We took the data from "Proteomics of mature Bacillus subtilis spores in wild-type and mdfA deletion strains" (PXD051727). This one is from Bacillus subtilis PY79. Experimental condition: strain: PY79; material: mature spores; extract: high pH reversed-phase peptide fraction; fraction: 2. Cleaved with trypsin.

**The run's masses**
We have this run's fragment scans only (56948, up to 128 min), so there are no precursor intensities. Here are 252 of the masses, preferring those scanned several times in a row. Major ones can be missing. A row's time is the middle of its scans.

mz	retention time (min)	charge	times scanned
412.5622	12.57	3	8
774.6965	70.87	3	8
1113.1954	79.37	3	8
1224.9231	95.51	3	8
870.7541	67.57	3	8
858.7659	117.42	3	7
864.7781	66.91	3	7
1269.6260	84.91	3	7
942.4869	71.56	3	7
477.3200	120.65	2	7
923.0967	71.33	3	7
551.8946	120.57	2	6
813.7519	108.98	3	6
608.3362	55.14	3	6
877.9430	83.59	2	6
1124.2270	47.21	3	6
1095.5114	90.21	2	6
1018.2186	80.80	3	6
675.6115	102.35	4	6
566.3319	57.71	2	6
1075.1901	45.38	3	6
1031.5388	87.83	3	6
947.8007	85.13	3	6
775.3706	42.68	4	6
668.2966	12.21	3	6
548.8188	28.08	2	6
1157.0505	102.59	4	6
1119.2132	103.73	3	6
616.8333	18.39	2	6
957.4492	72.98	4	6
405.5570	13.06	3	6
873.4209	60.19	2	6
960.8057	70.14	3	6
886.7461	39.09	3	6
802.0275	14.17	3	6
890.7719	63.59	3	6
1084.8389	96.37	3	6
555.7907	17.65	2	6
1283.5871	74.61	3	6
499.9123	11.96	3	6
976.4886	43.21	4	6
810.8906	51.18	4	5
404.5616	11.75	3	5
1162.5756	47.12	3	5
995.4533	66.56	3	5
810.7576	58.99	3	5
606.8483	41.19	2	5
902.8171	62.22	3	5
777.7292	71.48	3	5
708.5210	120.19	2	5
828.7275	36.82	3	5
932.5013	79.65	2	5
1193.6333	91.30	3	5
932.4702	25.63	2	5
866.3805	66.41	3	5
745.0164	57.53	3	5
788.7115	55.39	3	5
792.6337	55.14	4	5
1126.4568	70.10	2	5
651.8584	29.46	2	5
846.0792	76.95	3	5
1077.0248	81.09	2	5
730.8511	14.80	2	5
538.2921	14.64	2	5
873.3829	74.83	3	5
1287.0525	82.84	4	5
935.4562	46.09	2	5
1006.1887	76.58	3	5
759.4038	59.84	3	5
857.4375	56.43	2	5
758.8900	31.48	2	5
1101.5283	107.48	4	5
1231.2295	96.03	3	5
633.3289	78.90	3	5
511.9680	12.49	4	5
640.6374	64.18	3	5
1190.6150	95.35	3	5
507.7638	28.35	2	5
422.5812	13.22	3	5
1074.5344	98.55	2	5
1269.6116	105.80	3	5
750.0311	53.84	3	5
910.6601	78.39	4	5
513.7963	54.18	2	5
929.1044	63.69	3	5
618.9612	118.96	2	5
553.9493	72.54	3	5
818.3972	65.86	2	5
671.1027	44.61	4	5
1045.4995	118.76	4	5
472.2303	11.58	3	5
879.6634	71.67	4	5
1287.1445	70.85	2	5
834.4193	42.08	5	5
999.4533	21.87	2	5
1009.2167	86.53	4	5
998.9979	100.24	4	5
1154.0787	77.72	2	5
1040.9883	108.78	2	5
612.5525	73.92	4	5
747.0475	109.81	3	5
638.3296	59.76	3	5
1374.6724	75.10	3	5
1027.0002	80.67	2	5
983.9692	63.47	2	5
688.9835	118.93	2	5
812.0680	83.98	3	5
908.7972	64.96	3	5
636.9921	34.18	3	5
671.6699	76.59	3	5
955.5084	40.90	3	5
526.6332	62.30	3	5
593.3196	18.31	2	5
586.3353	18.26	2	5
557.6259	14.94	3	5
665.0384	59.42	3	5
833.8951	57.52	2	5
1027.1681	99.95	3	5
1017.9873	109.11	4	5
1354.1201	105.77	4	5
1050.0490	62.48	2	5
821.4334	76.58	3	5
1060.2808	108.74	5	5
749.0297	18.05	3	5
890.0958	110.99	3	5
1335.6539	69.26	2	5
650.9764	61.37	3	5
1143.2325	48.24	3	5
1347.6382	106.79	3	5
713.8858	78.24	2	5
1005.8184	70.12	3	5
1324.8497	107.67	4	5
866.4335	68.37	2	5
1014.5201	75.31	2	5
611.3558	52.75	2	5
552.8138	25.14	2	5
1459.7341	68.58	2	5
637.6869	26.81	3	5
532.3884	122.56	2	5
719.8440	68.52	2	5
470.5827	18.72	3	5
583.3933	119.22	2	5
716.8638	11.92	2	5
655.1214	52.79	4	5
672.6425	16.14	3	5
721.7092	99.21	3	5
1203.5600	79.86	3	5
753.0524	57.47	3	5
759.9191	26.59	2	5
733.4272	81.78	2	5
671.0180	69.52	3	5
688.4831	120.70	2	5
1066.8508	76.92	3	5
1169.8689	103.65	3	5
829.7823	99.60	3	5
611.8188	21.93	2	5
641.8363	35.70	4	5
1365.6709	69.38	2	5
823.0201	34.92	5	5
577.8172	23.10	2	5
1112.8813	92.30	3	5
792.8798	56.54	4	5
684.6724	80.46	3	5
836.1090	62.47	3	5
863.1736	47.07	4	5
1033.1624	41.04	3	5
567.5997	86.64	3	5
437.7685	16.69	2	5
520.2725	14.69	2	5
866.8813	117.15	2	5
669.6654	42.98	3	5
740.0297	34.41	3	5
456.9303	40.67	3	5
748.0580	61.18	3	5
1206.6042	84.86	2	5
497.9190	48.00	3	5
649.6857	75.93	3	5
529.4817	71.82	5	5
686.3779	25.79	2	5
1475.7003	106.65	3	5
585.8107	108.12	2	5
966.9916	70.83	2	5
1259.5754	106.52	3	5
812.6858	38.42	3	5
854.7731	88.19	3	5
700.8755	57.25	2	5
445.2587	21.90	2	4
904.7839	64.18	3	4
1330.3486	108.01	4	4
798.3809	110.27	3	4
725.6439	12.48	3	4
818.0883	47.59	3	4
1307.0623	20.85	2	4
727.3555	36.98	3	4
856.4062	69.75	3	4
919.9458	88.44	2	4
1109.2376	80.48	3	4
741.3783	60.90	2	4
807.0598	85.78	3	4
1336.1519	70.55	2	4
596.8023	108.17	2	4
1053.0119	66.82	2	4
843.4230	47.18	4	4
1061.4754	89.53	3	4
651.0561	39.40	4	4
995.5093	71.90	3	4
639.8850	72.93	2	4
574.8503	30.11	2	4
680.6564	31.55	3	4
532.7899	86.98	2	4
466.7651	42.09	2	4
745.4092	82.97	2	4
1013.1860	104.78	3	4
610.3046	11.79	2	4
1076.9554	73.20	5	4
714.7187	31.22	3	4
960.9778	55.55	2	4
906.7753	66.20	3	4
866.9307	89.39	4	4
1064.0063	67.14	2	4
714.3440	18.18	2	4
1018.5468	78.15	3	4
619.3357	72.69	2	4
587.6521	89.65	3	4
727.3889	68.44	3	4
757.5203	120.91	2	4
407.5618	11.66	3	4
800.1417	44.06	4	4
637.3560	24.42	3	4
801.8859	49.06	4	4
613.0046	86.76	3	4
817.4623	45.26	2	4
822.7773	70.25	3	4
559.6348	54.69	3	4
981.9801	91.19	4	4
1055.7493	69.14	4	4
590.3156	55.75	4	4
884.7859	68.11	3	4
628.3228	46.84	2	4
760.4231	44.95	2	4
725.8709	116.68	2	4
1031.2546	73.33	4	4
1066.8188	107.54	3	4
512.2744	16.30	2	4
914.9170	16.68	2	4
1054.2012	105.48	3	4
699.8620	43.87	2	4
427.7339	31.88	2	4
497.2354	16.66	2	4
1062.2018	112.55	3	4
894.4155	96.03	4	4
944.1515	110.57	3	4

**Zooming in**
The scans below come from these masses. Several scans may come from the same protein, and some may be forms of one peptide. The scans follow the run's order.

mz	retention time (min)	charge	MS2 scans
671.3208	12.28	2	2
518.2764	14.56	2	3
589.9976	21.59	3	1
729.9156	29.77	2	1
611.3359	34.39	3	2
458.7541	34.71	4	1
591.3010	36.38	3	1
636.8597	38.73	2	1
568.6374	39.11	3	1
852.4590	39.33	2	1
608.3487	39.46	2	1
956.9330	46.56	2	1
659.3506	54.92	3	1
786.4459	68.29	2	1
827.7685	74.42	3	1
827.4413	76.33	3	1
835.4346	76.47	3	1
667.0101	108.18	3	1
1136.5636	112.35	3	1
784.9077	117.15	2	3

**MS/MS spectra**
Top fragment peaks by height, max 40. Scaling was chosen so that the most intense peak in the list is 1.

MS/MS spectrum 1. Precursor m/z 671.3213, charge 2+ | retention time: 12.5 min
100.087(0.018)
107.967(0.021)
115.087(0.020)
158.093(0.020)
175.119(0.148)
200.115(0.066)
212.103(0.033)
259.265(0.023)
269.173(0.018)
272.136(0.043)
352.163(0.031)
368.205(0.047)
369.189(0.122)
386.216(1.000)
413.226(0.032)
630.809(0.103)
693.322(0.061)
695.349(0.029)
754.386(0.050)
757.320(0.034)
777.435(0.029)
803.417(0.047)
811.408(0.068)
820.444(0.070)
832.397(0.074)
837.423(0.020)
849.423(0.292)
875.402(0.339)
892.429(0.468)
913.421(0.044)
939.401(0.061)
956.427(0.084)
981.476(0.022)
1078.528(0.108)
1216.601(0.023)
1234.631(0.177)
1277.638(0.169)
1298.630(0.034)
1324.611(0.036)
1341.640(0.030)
What each peak is: none
Matches: no peptide assigned

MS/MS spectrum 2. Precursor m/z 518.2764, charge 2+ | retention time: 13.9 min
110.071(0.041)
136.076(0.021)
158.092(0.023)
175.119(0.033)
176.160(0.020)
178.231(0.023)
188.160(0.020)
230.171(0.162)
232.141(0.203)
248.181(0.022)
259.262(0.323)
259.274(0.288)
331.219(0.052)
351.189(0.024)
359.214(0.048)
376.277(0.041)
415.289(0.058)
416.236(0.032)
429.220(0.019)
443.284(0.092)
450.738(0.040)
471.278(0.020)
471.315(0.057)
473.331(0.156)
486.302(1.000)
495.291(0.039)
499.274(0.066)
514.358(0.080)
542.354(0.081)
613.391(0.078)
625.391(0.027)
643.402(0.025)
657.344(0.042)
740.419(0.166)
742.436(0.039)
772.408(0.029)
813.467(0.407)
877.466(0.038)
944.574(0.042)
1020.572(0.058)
What each peak is: 232.141 is y(2)+; 230.171 is tag ion; 443.284 is b(3)+; 542.354 is b(4)+; 514.358 is a(4)+; 415.289 is a(3)+; 175.119 is y(1)+; 625.391 is b(5)-CH4SO+; 158.092 is y(1)-NH3+
Matches:
1. [TMT6plex]-GGVVM[Oxidation]DGR - 0.90
Source protein: Cytidylate kinase (cmk, P38493)

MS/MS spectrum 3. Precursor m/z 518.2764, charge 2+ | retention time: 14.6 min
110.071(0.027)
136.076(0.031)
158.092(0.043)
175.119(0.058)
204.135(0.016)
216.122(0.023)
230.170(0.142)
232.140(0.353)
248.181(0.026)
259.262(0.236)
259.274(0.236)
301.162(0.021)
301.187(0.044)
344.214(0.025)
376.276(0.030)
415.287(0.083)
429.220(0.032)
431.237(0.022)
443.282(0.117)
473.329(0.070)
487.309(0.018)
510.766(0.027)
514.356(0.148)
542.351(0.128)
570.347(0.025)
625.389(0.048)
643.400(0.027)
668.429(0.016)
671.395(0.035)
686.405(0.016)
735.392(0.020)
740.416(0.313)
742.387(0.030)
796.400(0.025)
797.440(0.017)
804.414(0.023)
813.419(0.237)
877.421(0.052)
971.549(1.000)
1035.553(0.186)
The same precursor as scan 2. The peaks in common include that scan's b(3)+, b(4)+, y(1)+ and y(2)+.
What each peak is: 232.140 is y(2)+; 740.416 is b(6)-CH4SO+; 1035.553 is precursor+; 514.356 is a(4)+; 230.170 is tag ion; 542.351 is b(4)+; 443.282 is b(3)+; 415.287 is a(3)+; 175.119 is y(1)+; 625.389 is b(5)-CH4SO+; 158.092 is y(1)-NH3+; 344.214 is b(2)+; 804.414 is b(6)+; 797.440 is b(7)-CH4SO+
Matches:
1. [TMT6plex]-GGVVM[Oxidation]DGR - 0.99
Source protein: Cytidylate kinase (cmk, P38493)

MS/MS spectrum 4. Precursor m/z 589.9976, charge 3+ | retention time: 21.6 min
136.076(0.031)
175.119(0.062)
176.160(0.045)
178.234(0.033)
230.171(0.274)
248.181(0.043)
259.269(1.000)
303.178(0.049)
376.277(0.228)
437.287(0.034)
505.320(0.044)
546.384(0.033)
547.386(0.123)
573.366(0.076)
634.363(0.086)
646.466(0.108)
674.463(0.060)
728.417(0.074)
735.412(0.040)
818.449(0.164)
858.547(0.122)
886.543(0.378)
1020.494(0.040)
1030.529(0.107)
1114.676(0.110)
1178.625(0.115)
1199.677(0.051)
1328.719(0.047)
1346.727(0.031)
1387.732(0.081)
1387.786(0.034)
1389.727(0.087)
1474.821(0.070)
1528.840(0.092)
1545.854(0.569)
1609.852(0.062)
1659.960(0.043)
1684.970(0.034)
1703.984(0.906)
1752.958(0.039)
What each peak is: 886.543 is b(4)+; 230.171 is tag ion; 376.277 is y(1)+; 818.449 is y(5)-CH4SO+; 858.547 is a(4)+; 646.466 is a(2)+; 1030.529 is y(7)-CH4SO+; 634.363 is y(3)+; 674.463 is b(2)+; 1199.677 is b(7)-CH4SO+; 1328.719 is b(8)-CH4SO+; 505.320 is y(2)+; 735.412 is y(4)+; 1387.786 is y(8)-CH4SO+
Matches:
1. [TMT6plex]-SK[TMT6plex]PDM[Oxidation]TEEK[TMT6plex] - 0.99
Source protein: Putative NAD(P)H nitroreductase YfhC (yfhC, O31571)

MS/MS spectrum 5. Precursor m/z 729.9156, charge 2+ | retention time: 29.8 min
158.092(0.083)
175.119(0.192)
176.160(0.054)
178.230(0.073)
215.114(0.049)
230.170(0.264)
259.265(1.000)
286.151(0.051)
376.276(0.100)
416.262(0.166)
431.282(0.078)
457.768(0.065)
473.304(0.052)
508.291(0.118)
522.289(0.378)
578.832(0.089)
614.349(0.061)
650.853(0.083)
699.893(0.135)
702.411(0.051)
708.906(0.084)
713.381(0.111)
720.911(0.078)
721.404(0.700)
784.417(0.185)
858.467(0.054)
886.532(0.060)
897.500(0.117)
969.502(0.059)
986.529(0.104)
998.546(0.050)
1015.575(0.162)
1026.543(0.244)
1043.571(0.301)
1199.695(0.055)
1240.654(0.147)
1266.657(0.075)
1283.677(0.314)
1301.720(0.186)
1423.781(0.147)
What each peak is: 721.404 is precursor-NH3++; 522.289 is b(7)++; 1043.571 is b(7)+; 230.170 is tag ion; 1026.543 is b(7)-NH3+; 175.119 is y(1)+; 784.417 is b(5)-NH3+; 416.262 is y(4)+; 1015.575 is a(7)+; 897.500 is b(6)-NH3+; 713.381 is b(4)-NH3+; 986.529 is y(9)+; 578.832 is b(8)++; 158.092 is y(1)-NH3+; 720.911 is precursor-H2O++; 457.768 is b(6)++; 614.349 is b(9)++; 969.502 is y(9)-NH3+; 858.467 is y(8)+; 473.304 is b(2)+; 286.151 is y(3)-NH3+; 215.114 is y(2)-NH3+
Matches:
1. [TMT6plex]-SRQEALEIAGR - 0.99
Source protein: Translation initiation factor IF-3 (infC, P55872)

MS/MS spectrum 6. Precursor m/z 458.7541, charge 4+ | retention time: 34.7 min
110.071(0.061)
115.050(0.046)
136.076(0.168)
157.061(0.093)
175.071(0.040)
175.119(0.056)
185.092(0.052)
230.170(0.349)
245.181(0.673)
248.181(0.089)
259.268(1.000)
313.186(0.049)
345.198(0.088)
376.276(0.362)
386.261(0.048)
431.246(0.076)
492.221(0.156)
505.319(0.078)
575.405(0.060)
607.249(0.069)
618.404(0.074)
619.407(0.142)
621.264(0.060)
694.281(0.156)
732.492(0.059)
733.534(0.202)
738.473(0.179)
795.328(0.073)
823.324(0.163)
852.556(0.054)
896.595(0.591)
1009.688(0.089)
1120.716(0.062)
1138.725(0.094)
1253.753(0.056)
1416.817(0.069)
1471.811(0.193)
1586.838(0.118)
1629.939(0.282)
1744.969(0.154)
What each peak is: 245.181 is y(2)+++; 896.595 is y(3)+; 376.276 is y(1)+; 230.170 is tag ion; 1629.939 is y(9)+; 733.534 is y(2)+; 136.076 is imm. Y; 823.324 is b(7)+; 694.281 is b(6)+; 492.221 is int(DGRY); 1744.969 is y(10)+; 1138.725 is y(5)+; 1009.688 is y(4)+; 795.328 is a(7)+; 1416.817 is y(7)+; 1120.716 is y(5)-H2O+; 1253.753 is y(6)+; 175.071 is a(2)+
Matches:
1. SDGRYDEIYK[TMT6plex]K[TMT6plex] - 0.99
Source protein: ABC transporter glutamine-binding protein GlnH (glnH, O34563)

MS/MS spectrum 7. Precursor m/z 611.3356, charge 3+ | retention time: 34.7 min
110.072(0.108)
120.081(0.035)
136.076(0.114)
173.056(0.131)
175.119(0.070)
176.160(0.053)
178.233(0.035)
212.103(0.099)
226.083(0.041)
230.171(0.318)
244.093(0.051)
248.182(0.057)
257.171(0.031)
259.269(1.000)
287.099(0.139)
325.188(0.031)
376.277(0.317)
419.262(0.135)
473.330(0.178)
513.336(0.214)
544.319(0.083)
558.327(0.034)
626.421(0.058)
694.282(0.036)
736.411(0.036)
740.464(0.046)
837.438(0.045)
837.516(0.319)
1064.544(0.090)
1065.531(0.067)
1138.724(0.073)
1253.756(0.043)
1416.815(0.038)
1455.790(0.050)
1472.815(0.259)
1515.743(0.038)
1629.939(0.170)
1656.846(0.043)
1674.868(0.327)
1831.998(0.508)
Same neutral mass as scan 6, at another charge and at about the same time. Shared peaks include that scan's b(6)+, y(1)+, y(5)+, y(6)+, y(7)+ and y(9)+.
What each peak is: 1831.998 is precursor+; 230.171 is tag ion; 376.277 is y(1)+; 1629.939 is y(9)+; 136.076 is imm. Y; 1138.724 is y(5)+; 1253.756 is y(6)+; 1416.815 is y(7)+; 694.282 is b(6)+
Matches:
1. SDGRYDEIYK[TMT6plex]K[TMT6plex] - 0.75
Source protein: ABC transporter glutamine-binding protein GlnH (glnH, O34563), if the peptide is right

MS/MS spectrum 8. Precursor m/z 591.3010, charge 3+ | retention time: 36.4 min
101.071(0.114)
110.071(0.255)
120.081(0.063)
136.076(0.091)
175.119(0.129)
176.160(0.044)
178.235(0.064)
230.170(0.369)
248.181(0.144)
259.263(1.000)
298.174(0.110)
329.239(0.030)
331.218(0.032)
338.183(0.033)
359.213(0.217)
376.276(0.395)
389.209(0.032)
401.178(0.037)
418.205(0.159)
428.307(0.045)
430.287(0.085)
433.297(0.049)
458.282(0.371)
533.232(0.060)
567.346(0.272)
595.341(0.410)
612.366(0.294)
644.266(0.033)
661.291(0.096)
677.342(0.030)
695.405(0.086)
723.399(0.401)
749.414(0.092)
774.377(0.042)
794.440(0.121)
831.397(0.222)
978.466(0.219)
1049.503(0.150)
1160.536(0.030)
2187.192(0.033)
What each peak is: 595.341 is b(3)+; 723.399 is b(4)+; 458.282 is b(2)+; 230.170 is tag ion; 567.346 is a(3)+; 110.071 is imm. H; 831.397 is y(7)+; 978.466 is y(8)+; 359.213 is b(1)+; 418.205 is y(3)+; 1049.503 is y(9)+; 175.119 is y(1)+; 794.440 is b(5)+; 101.071 is imm. Q; 298.174 is b(3)++; 661.291 is y(5)+; 695.405 is a(4)+; 430.287 is a(2)+; 120.081 is imm. F; 533.232 is y(4)+; 774.377 is y(6)+; 401.178 is y(3)-NH3+; 644.266 is y(5)-NH3+; 389.209 is b(5)-NH3++; 331.218 is a(1)+; 1160.536 is y(10)-NH3+
Matches:
1. [TMT6plex]-EVHQAFGLQDNER - 0.99
Source protein: Putative NAD(P)H nitroreductase YfhC (yfhC, O31571)

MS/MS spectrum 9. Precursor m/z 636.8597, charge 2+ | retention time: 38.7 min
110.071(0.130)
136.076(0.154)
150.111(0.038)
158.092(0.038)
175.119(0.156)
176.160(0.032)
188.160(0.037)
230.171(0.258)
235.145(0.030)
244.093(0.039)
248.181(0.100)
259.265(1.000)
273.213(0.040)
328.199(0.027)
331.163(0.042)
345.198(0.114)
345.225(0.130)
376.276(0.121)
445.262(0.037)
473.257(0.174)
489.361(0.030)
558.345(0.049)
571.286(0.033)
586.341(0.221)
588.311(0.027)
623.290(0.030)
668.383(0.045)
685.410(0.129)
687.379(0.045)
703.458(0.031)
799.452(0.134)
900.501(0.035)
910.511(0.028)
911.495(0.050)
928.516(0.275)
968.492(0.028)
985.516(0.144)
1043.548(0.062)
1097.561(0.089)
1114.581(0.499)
What each peak is: 928.516 is y(8)+; 230.171 is tag ion; 586.341 is b(3)+; 473.257 is b(2)+; 175.119 is y(1)+; 985.516 is b(7)+; 799.452 is b(5)+; 345.225 is y(3)+; 685.410 is b(4)+; 345.198 is b(1)+; 911.495 is y(8)-NH3+; 558.345 is a(3)+; 687.379 is y(6)+; 668.383 is b(4)-NH3+; 244.093 is int(NE); 158.092 is y(1)-NH3+; 445.262 is a(2)+; 571.286 is y(5)-NH3+; 910.511 is y(8)-H2O+; 968.492 is b(7)-NH3+; 328.199 is y(3)-NH3+; 588.311 is y(5)+
Matches:
1. [TMT6plex]-DQLVNEGIR - 0.99
Source protein: Translation initiation factor IF-3 (infC, P55872)

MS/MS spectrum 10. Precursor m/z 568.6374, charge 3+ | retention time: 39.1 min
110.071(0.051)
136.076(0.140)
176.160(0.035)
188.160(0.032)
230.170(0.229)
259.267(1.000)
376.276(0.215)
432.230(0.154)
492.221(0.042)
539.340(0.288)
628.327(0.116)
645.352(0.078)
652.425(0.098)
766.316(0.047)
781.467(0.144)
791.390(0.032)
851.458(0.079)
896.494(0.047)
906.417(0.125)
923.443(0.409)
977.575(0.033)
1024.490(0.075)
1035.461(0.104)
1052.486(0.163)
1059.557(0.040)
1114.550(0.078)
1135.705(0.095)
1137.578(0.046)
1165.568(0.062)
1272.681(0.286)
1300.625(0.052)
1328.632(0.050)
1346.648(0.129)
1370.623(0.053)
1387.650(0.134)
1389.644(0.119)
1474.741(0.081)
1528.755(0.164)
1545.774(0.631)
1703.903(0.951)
What each peak is: 1703.903 is precursor+; 923.443 is b(6)+; 539.340 is y(2)+; 1272.681 is y(8)+; 230.170 is tag ion; 376.276 is y(1)+; 1052.486 is b(7)+; 432.230 is b(2)+; 781.467 is y(4)+; 136.076 is imm. Y; 906.417 is b(6)-NH3+; 628.327 is b(4)-NH3+; 1035.461 is b(7)-NH3+; 652.425 is y(3)+; 645.352 is b(4)+; 1024.490 is a(7)+; 1165.568 is b(8)+; 1328.632 is b(9)+; 896.494 is y(5)+; 1137.578 is a(8)+; 492.221 is int(DGRY); 1059.557 is y(6)+; 791.390 is b(5)-NH3+
Matches:
1. [TMT6plex]-SDGRYDEIYK[TMT6plex] - 0.99
Source protein: ABC transporter glutamine-binding protein GlnH (glnH, O34563)

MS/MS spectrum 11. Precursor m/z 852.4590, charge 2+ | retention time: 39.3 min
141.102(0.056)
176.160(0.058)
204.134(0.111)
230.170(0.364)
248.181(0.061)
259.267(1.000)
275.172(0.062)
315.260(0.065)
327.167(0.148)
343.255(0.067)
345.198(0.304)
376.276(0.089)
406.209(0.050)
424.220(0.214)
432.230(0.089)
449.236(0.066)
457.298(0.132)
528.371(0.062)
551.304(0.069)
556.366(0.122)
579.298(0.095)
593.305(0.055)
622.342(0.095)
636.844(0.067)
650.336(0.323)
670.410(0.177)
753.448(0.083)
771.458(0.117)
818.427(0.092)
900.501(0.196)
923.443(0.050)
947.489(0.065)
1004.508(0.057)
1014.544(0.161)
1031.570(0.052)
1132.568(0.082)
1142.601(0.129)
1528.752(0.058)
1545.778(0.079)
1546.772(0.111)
Same neutral mass as scan 10, in a different charge state and at about the same time. The peaks in common include that scan's b(2)+, b(6)+ and y(1)+.
What each peak is: 230.170 is tag ion; 432.230 is b(2)+; 376.276 is y(1)+; 636.844 is y(8)++; 923.443 is b(6)+
Matches:
1. [TMT6plex]-SDGRYDEIYK[TMT6plex] - 0.90
Source protein: ABC transporter glutamine-binding protein GlnH (glnH, O34563)

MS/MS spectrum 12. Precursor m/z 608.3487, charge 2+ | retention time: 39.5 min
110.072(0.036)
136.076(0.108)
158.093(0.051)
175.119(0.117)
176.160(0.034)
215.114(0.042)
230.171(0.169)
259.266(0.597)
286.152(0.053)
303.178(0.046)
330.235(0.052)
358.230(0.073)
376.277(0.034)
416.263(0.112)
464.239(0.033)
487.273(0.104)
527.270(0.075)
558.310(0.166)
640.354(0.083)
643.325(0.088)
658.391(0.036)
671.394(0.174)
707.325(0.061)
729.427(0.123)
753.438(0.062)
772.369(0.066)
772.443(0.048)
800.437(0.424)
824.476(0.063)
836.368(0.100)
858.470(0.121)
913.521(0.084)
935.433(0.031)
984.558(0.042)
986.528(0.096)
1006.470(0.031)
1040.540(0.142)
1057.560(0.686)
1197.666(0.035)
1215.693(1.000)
Compared with scan 5, this peptide measures about 243.13 Da lighter. Recurring here: scan 5's y(1)+, y(4)+ and y(8)+. Moved by the same mass: that scan's b(7)+ to 800.437 (b(5)+ here).
What each peak is: 1215.693 is precursor+; 800.437 is b(5)+; 671.394 is b(4)+; 230.171 is tag ion; 558.310 is b(3)+; 729.427 is y(7)+; 858.470 is y(8)+; 175.119 is y(1)+; 416.263 is y(4)+; 487.273 is b(2)+; 913.521 is b(6)+; 358.230 is b(1)+; 286.152 is y(3)-NH3+; 330.235 is a(1)+; 158.093 is y(1)-NH3+; 772.443 is a(5)+; 303.178 is y(3)+; 215.114 is y(2)-NH3+; 984.558 is b(7)+; 658.391 is y(6)+
Matches:
1. [TMT6plex]-QEALEIAGR - 0.99
Source protein: Translation initiation factor IF-3 (infC, P55872)

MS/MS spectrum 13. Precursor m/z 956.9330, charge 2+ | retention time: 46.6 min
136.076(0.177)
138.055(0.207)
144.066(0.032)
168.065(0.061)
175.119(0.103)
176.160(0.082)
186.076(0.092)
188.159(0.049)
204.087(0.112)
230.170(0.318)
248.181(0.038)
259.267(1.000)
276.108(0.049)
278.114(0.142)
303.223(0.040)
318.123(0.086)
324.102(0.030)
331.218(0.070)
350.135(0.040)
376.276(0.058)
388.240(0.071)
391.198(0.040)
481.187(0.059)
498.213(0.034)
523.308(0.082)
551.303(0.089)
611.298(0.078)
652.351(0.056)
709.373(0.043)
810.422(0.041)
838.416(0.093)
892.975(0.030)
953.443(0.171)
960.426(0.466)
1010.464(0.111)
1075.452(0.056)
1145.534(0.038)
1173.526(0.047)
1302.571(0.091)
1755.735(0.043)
What each peak is: 960.426 is y(7)+; 230.170 is tag ion; 136.076 is imm. Y; 953.443 is b(7)+; 1010.464 is b(8)+; 175.119 is y(1)+; 838.416 is b(6)+; 1302.571 is b(10)+; 551.303 is b(3)+; 318.123 is y(2)-NH3+; 523.308 is a(3)+; 611.298 is y(4)+; 388.240 is b(2)+; 331.218 is b(1)+; 481.187 is y(3)-NH3+; 1075.452 is y(8)+; 652.351 is b(4)+; 1173.526 is b(9)+; 709.373 is b(5)+; 810.422 is a(6)+; 350.135 is int(GYE); 303.223 is a(1)+; 1145.534 is a(9)+; 498.213 is y(3)+; 324.102 is int(YC[Carbamidomethyl])
Matches:
1. [TMT6plex]-TGYTGEDGYEIYC[Carbamidomethyl]R - 0.99
Source protein: Aminomethyltransferase (gcvT, P54378)

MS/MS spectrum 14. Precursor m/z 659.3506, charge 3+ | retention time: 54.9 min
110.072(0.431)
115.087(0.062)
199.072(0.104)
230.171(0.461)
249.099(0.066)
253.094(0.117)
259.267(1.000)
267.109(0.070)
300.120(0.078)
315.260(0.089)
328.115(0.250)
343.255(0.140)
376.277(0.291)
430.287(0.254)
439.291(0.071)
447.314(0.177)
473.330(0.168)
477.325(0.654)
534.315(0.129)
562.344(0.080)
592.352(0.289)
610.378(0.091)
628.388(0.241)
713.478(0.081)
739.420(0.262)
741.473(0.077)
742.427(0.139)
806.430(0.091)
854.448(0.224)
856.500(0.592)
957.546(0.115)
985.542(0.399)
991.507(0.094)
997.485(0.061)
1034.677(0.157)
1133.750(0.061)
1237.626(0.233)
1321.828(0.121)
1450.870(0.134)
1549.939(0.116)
What each peak is: 477.325 is y(2)+; 856.500 is b(6)+; 230.171 is tag ion; 110.072 is imm. H; 985.542 is b(7)+; 376.277 is y(1)+; 592.352 is y(3)+; 739.420 is y(4)+; 430.287 is b(2)+; 628.388 is b(4)+; 1237.626 is b(9)+; 854.448 is y(5)+; 343.255 is b(1)+; 253.094 is int(HD); 957.546 is a(7)+; 991.507 is y(6)+; 610.378 is b(4)-H2O+; 315.260 is a(1)+; 713.478 is a(5)+; 741.473 is b(5)+; 267.109 is int(EH); 249.099 is int(EH-H2O)
Matches:
1. [TMT6plex]-LSPTIDEHDFN[Deamidated]TK[TMT6plex] - 0.99
Source protein: Translation initiation factor IF-3 (infC, P55872)

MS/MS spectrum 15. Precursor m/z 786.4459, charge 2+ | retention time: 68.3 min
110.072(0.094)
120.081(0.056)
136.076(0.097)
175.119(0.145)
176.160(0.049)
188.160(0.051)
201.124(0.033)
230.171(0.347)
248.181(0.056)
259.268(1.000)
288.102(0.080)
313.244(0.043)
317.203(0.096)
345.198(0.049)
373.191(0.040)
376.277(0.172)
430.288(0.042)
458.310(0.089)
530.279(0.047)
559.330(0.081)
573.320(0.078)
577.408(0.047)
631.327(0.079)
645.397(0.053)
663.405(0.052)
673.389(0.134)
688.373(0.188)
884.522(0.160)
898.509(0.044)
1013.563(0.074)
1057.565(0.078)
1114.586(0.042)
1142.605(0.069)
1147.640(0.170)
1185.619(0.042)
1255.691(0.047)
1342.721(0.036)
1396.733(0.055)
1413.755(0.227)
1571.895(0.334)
What each peak is: 230.171 is tag ion; 1571.895 is precursor+; 688.373 is b(4)+; 884.522 is y(8)+; 175.119 is y(1)+; 317.203 is b(1)+; 458.310 is y(4)+; 559.330 is b(3)+; 1013.563 is y(9)+; 1142.605 is y(10)+; 1255.691 is y(11)+; 898.509 is b(6)+; 430.288 is b(2)+; 1185.619 is b(9)+; 1114.586 is b(8)+
Matches:
1. [TMT6plex]-SIEEPLSEALVR - 0.99
Source protein: Uncharacterized membrane protein YndD (yndD, O31808)

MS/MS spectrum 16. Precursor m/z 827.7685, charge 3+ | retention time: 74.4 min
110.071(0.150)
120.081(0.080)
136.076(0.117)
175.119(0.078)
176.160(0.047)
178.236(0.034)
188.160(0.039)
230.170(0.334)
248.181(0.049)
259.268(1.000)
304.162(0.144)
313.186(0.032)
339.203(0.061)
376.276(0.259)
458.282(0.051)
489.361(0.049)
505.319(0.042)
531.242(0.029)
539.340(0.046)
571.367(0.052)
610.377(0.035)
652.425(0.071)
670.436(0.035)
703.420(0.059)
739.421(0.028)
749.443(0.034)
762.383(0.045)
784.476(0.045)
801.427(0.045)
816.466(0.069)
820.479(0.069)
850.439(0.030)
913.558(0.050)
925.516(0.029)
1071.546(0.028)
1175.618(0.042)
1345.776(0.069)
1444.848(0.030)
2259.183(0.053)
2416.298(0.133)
What each peak is: 230.170 is tag ion; 376.276 is y(1)+; 136.076 is imm. Y; 820.479 is b(6)+; 505.319 is y(2)+; 749.443 is b(5)+; 850.439 is y(5)+
Matches:
1. [TMT6plex]-AITYAALQENVDLTDEEK[TMT6plex] - 0.90
Source protein: Cytidylate kinase (cmk, P38493)

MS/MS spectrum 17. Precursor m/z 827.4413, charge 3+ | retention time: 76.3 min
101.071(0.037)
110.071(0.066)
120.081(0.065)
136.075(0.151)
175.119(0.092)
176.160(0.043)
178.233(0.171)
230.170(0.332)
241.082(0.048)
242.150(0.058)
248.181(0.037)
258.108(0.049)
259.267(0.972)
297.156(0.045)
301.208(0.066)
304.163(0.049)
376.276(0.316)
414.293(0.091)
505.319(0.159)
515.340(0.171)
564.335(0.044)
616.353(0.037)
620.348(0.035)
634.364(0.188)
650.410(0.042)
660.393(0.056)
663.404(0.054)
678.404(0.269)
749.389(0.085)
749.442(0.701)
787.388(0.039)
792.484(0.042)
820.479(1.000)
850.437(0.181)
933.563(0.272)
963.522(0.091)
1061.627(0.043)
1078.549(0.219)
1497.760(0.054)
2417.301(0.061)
What each peak is: 820.479 is b(6)+; 749.442 is b(5)+; 230.170 is tag ion; 376.276 is y(1)+; 933.563 is b(7)+; 678.404 is b(4)+; 634.364 is y(3)+; 515.340 is b(3)+; 505.319 is y(2)+; 136.075 is imm. Y; 414.293 is b(2)+; 301.208 is b(1)+; 242.150 is int(LQ); 660.393 is b(4)-H2O+; 258.108 is int(QE); 1061.627 is b(8)+; 650.410 is a(4)+; 792.484 is a(6)+; 101.071 is imm. Q; 616.353 is y(3)-H2O+
Matches:
1. [TMT6plex]-AITYAALQENVDLTNEEK[TMT6plex] - 0.90
Source protein: a variant or close relative of Cytidylate kinase (cmk, P38493)

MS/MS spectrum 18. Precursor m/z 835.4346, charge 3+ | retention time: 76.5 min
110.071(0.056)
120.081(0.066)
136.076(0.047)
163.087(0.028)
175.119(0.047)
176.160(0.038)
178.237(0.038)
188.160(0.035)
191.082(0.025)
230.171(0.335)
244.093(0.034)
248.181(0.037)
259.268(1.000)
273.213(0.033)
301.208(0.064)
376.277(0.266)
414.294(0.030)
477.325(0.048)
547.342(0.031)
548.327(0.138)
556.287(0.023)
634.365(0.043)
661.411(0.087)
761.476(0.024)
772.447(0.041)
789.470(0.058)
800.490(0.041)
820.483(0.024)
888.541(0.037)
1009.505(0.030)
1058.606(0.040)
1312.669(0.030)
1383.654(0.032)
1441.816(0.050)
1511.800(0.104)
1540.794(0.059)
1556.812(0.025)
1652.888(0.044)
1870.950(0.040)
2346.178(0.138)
What each peak is: 230.171 is tag ion; 376.277 is y(1)+; 301.208 is b(1)+; 136.076 is imm. Y; 634.365 is y(3)+; 1870.950 is b(15)+; 273.213 is a(1)+; 414.294 is b(2)+; 820.483 is b(6)+
Matches:
1. [TMT6plex]-AITYAALQENVDLTNEEK[TMT6plex] and an aluminium ion in place of three protons (+23.958 Da), position not fixed by the fragments - 0.40
Source protein: a variant or close relative of Cytidylate kinase (cmk, P38493), if the peptide is right

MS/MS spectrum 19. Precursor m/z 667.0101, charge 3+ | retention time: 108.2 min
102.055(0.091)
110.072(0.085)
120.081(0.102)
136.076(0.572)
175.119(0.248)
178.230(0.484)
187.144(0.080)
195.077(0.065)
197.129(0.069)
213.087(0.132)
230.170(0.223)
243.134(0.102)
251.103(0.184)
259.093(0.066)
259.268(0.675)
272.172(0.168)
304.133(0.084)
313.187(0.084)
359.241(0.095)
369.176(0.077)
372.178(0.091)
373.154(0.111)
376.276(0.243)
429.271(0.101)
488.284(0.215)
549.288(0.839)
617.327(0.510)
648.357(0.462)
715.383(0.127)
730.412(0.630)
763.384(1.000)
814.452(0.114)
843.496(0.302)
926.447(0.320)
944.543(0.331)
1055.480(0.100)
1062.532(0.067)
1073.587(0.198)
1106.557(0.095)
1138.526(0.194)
What each peak is: 763.384 is b(5)+; 549.288 is b(3)+; 730.412 is y(6)+; 136.076 is imm. Y; 617.327 is y(5)+; 648.357 is b(4)+; 944.543 is y(8)+; 926.447 is b(6)+; 843.496 is y(7)+; 175.119 is y(1)+; 230.170 is tag ion; 488.284 is y(4)+; 1073.587 is y(9)+; 1138.526 is b(8)-H2O+; 243.134 is int(IE); 120.081 is imm. F; 359.241 is y(3)+; 372.178 is int(IEE); 102.055 is imm. E; 259.093 is int(EE)
Matches:
1. [TMT6plex]-GFDVN[Deamidated]YETLIEEIAR - 0.99
Source protein: Cytidylate kinase (cmk, P38493)

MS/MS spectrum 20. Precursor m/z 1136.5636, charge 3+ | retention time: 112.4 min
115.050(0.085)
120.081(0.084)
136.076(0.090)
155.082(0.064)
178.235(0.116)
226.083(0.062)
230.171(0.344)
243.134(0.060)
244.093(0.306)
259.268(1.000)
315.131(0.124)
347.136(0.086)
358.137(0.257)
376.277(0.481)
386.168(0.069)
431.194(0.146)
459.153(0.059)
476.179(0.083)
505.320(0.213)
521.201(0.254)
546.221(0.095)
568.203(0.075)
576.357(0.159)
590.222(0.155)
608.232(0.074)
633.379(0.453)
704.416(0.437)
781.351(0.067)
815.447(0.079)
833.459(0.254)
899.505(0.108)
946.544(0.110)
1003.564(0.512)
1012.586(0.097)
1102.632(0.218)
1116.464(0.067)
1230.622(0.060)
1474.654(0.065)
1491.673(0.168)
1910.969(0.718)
What each peak is: none
Matches: unknown

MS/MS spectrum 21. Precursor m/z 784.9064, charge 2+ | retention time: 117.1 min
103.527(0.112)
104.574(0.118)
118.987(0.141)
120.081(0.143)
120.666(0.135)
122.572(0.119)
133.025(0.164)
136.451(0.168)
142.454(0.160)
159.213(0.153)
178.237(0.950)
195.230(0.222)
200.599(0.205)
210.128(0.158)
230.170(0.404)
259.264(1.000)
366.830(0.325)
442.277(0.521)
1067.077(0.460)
What each peak is: none
Matches: unassigned

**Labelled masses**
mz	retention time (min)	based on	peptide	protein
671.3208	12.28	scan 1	unlabelled	-
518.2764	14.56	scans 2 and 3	[TMT6plex]-GGVVM[Oxidation]DGR	cmk
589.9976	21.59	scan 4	[TMT6plex]-SK[TMT6plex]PDM[Oxidation]TEEK[TMT6plex]	yfhC
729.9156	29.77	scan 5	[TMT6plex]-SRQEALEIAGR	infC
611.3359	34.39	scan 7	SDGRYDEIYK[TMT6plex]K[TMT6plex] (uncertain)	glnH, if the peptide is right
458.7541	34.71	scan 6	SDGRYDEIYK[TMT6plex]K[TMT6plex]	glnH
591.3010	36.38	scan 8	[TMT6plex]-EVHQAFGLQDNER	yfhC
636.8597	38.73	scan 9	[TMT6plex]-DQLVNEGIR	infC
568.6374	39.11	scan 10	[TMT6plex]-SDGRYDEIYK[TMT6plex]	glnH
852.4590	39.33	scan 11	[TMT6plex]-SDGRYDEIYK[TMT6plex]	glnH
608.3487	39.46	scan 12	[TMT6plex]-QEALEIAGR	infC
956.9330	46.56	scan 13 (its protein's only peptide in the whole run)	[TMT6plex]-TGYTGEDGYEIYC[Carbamidomethyl]R	gcvT (rests on one peptide)
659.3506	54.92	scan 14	[TMT6plex]-LSPTIDEHDFN[Deamidated]TK[TMT6plex]	infC
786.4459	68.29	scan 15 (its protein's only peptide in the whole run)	[TMT6plex]-SIEEPLSEALVR	yndD (rests on one peptide)
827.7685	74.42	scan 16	[TMT6plex]-AITYAALQENVDLTDEEK[TMT6plex]	cmk
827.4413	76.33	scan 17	[TMT6plex]-AITYAALQENVDLTNEEK[TMT6plex]	a variant or close relative of cmk
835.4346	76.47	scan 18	[TMT6plex]-AITYAALQENVDLTNEEK[TMT6plex] with an aluminium ion in place of three protons (+23.958 Da) (unlocalised) (only a guess)	a variant or close relative of cmk, if the peptide is right
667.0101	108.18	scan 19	[TMT6plex]-GFDVN[Deamidated]YETLIEEIAR	cmk
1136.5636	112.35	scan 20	unlabelled	-
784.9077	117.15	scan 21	unlabelled	-

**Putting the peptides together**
- Scans 2, 3, 16, 17 and 19: 4 peptides of Cytidylate kinase (cmk, P38493) or of its close relatives. Scan 18 may belong here too.
- Scans 4 and 8: 2 peptides of Putative NAD(P)H nitroreductase YfhC (yfhC, O31571). These scans cover residues 80-88 and 153-165 of its 194 residues.
- Scans 5, 9, 12 and 14: 4 peptides of Translation initiation factor IF-3 (infC, P55872). These scans cover residues 5-13, 31-41 and 91-103 of its 173 residues.
- Scans 6, 10 and 11: 2 peptides of ABC transporter glutamine-binding protein GlnH (glnH, O34563). These scans cover residues 255-265 of its 273 residues. Scan 7 may belong here too.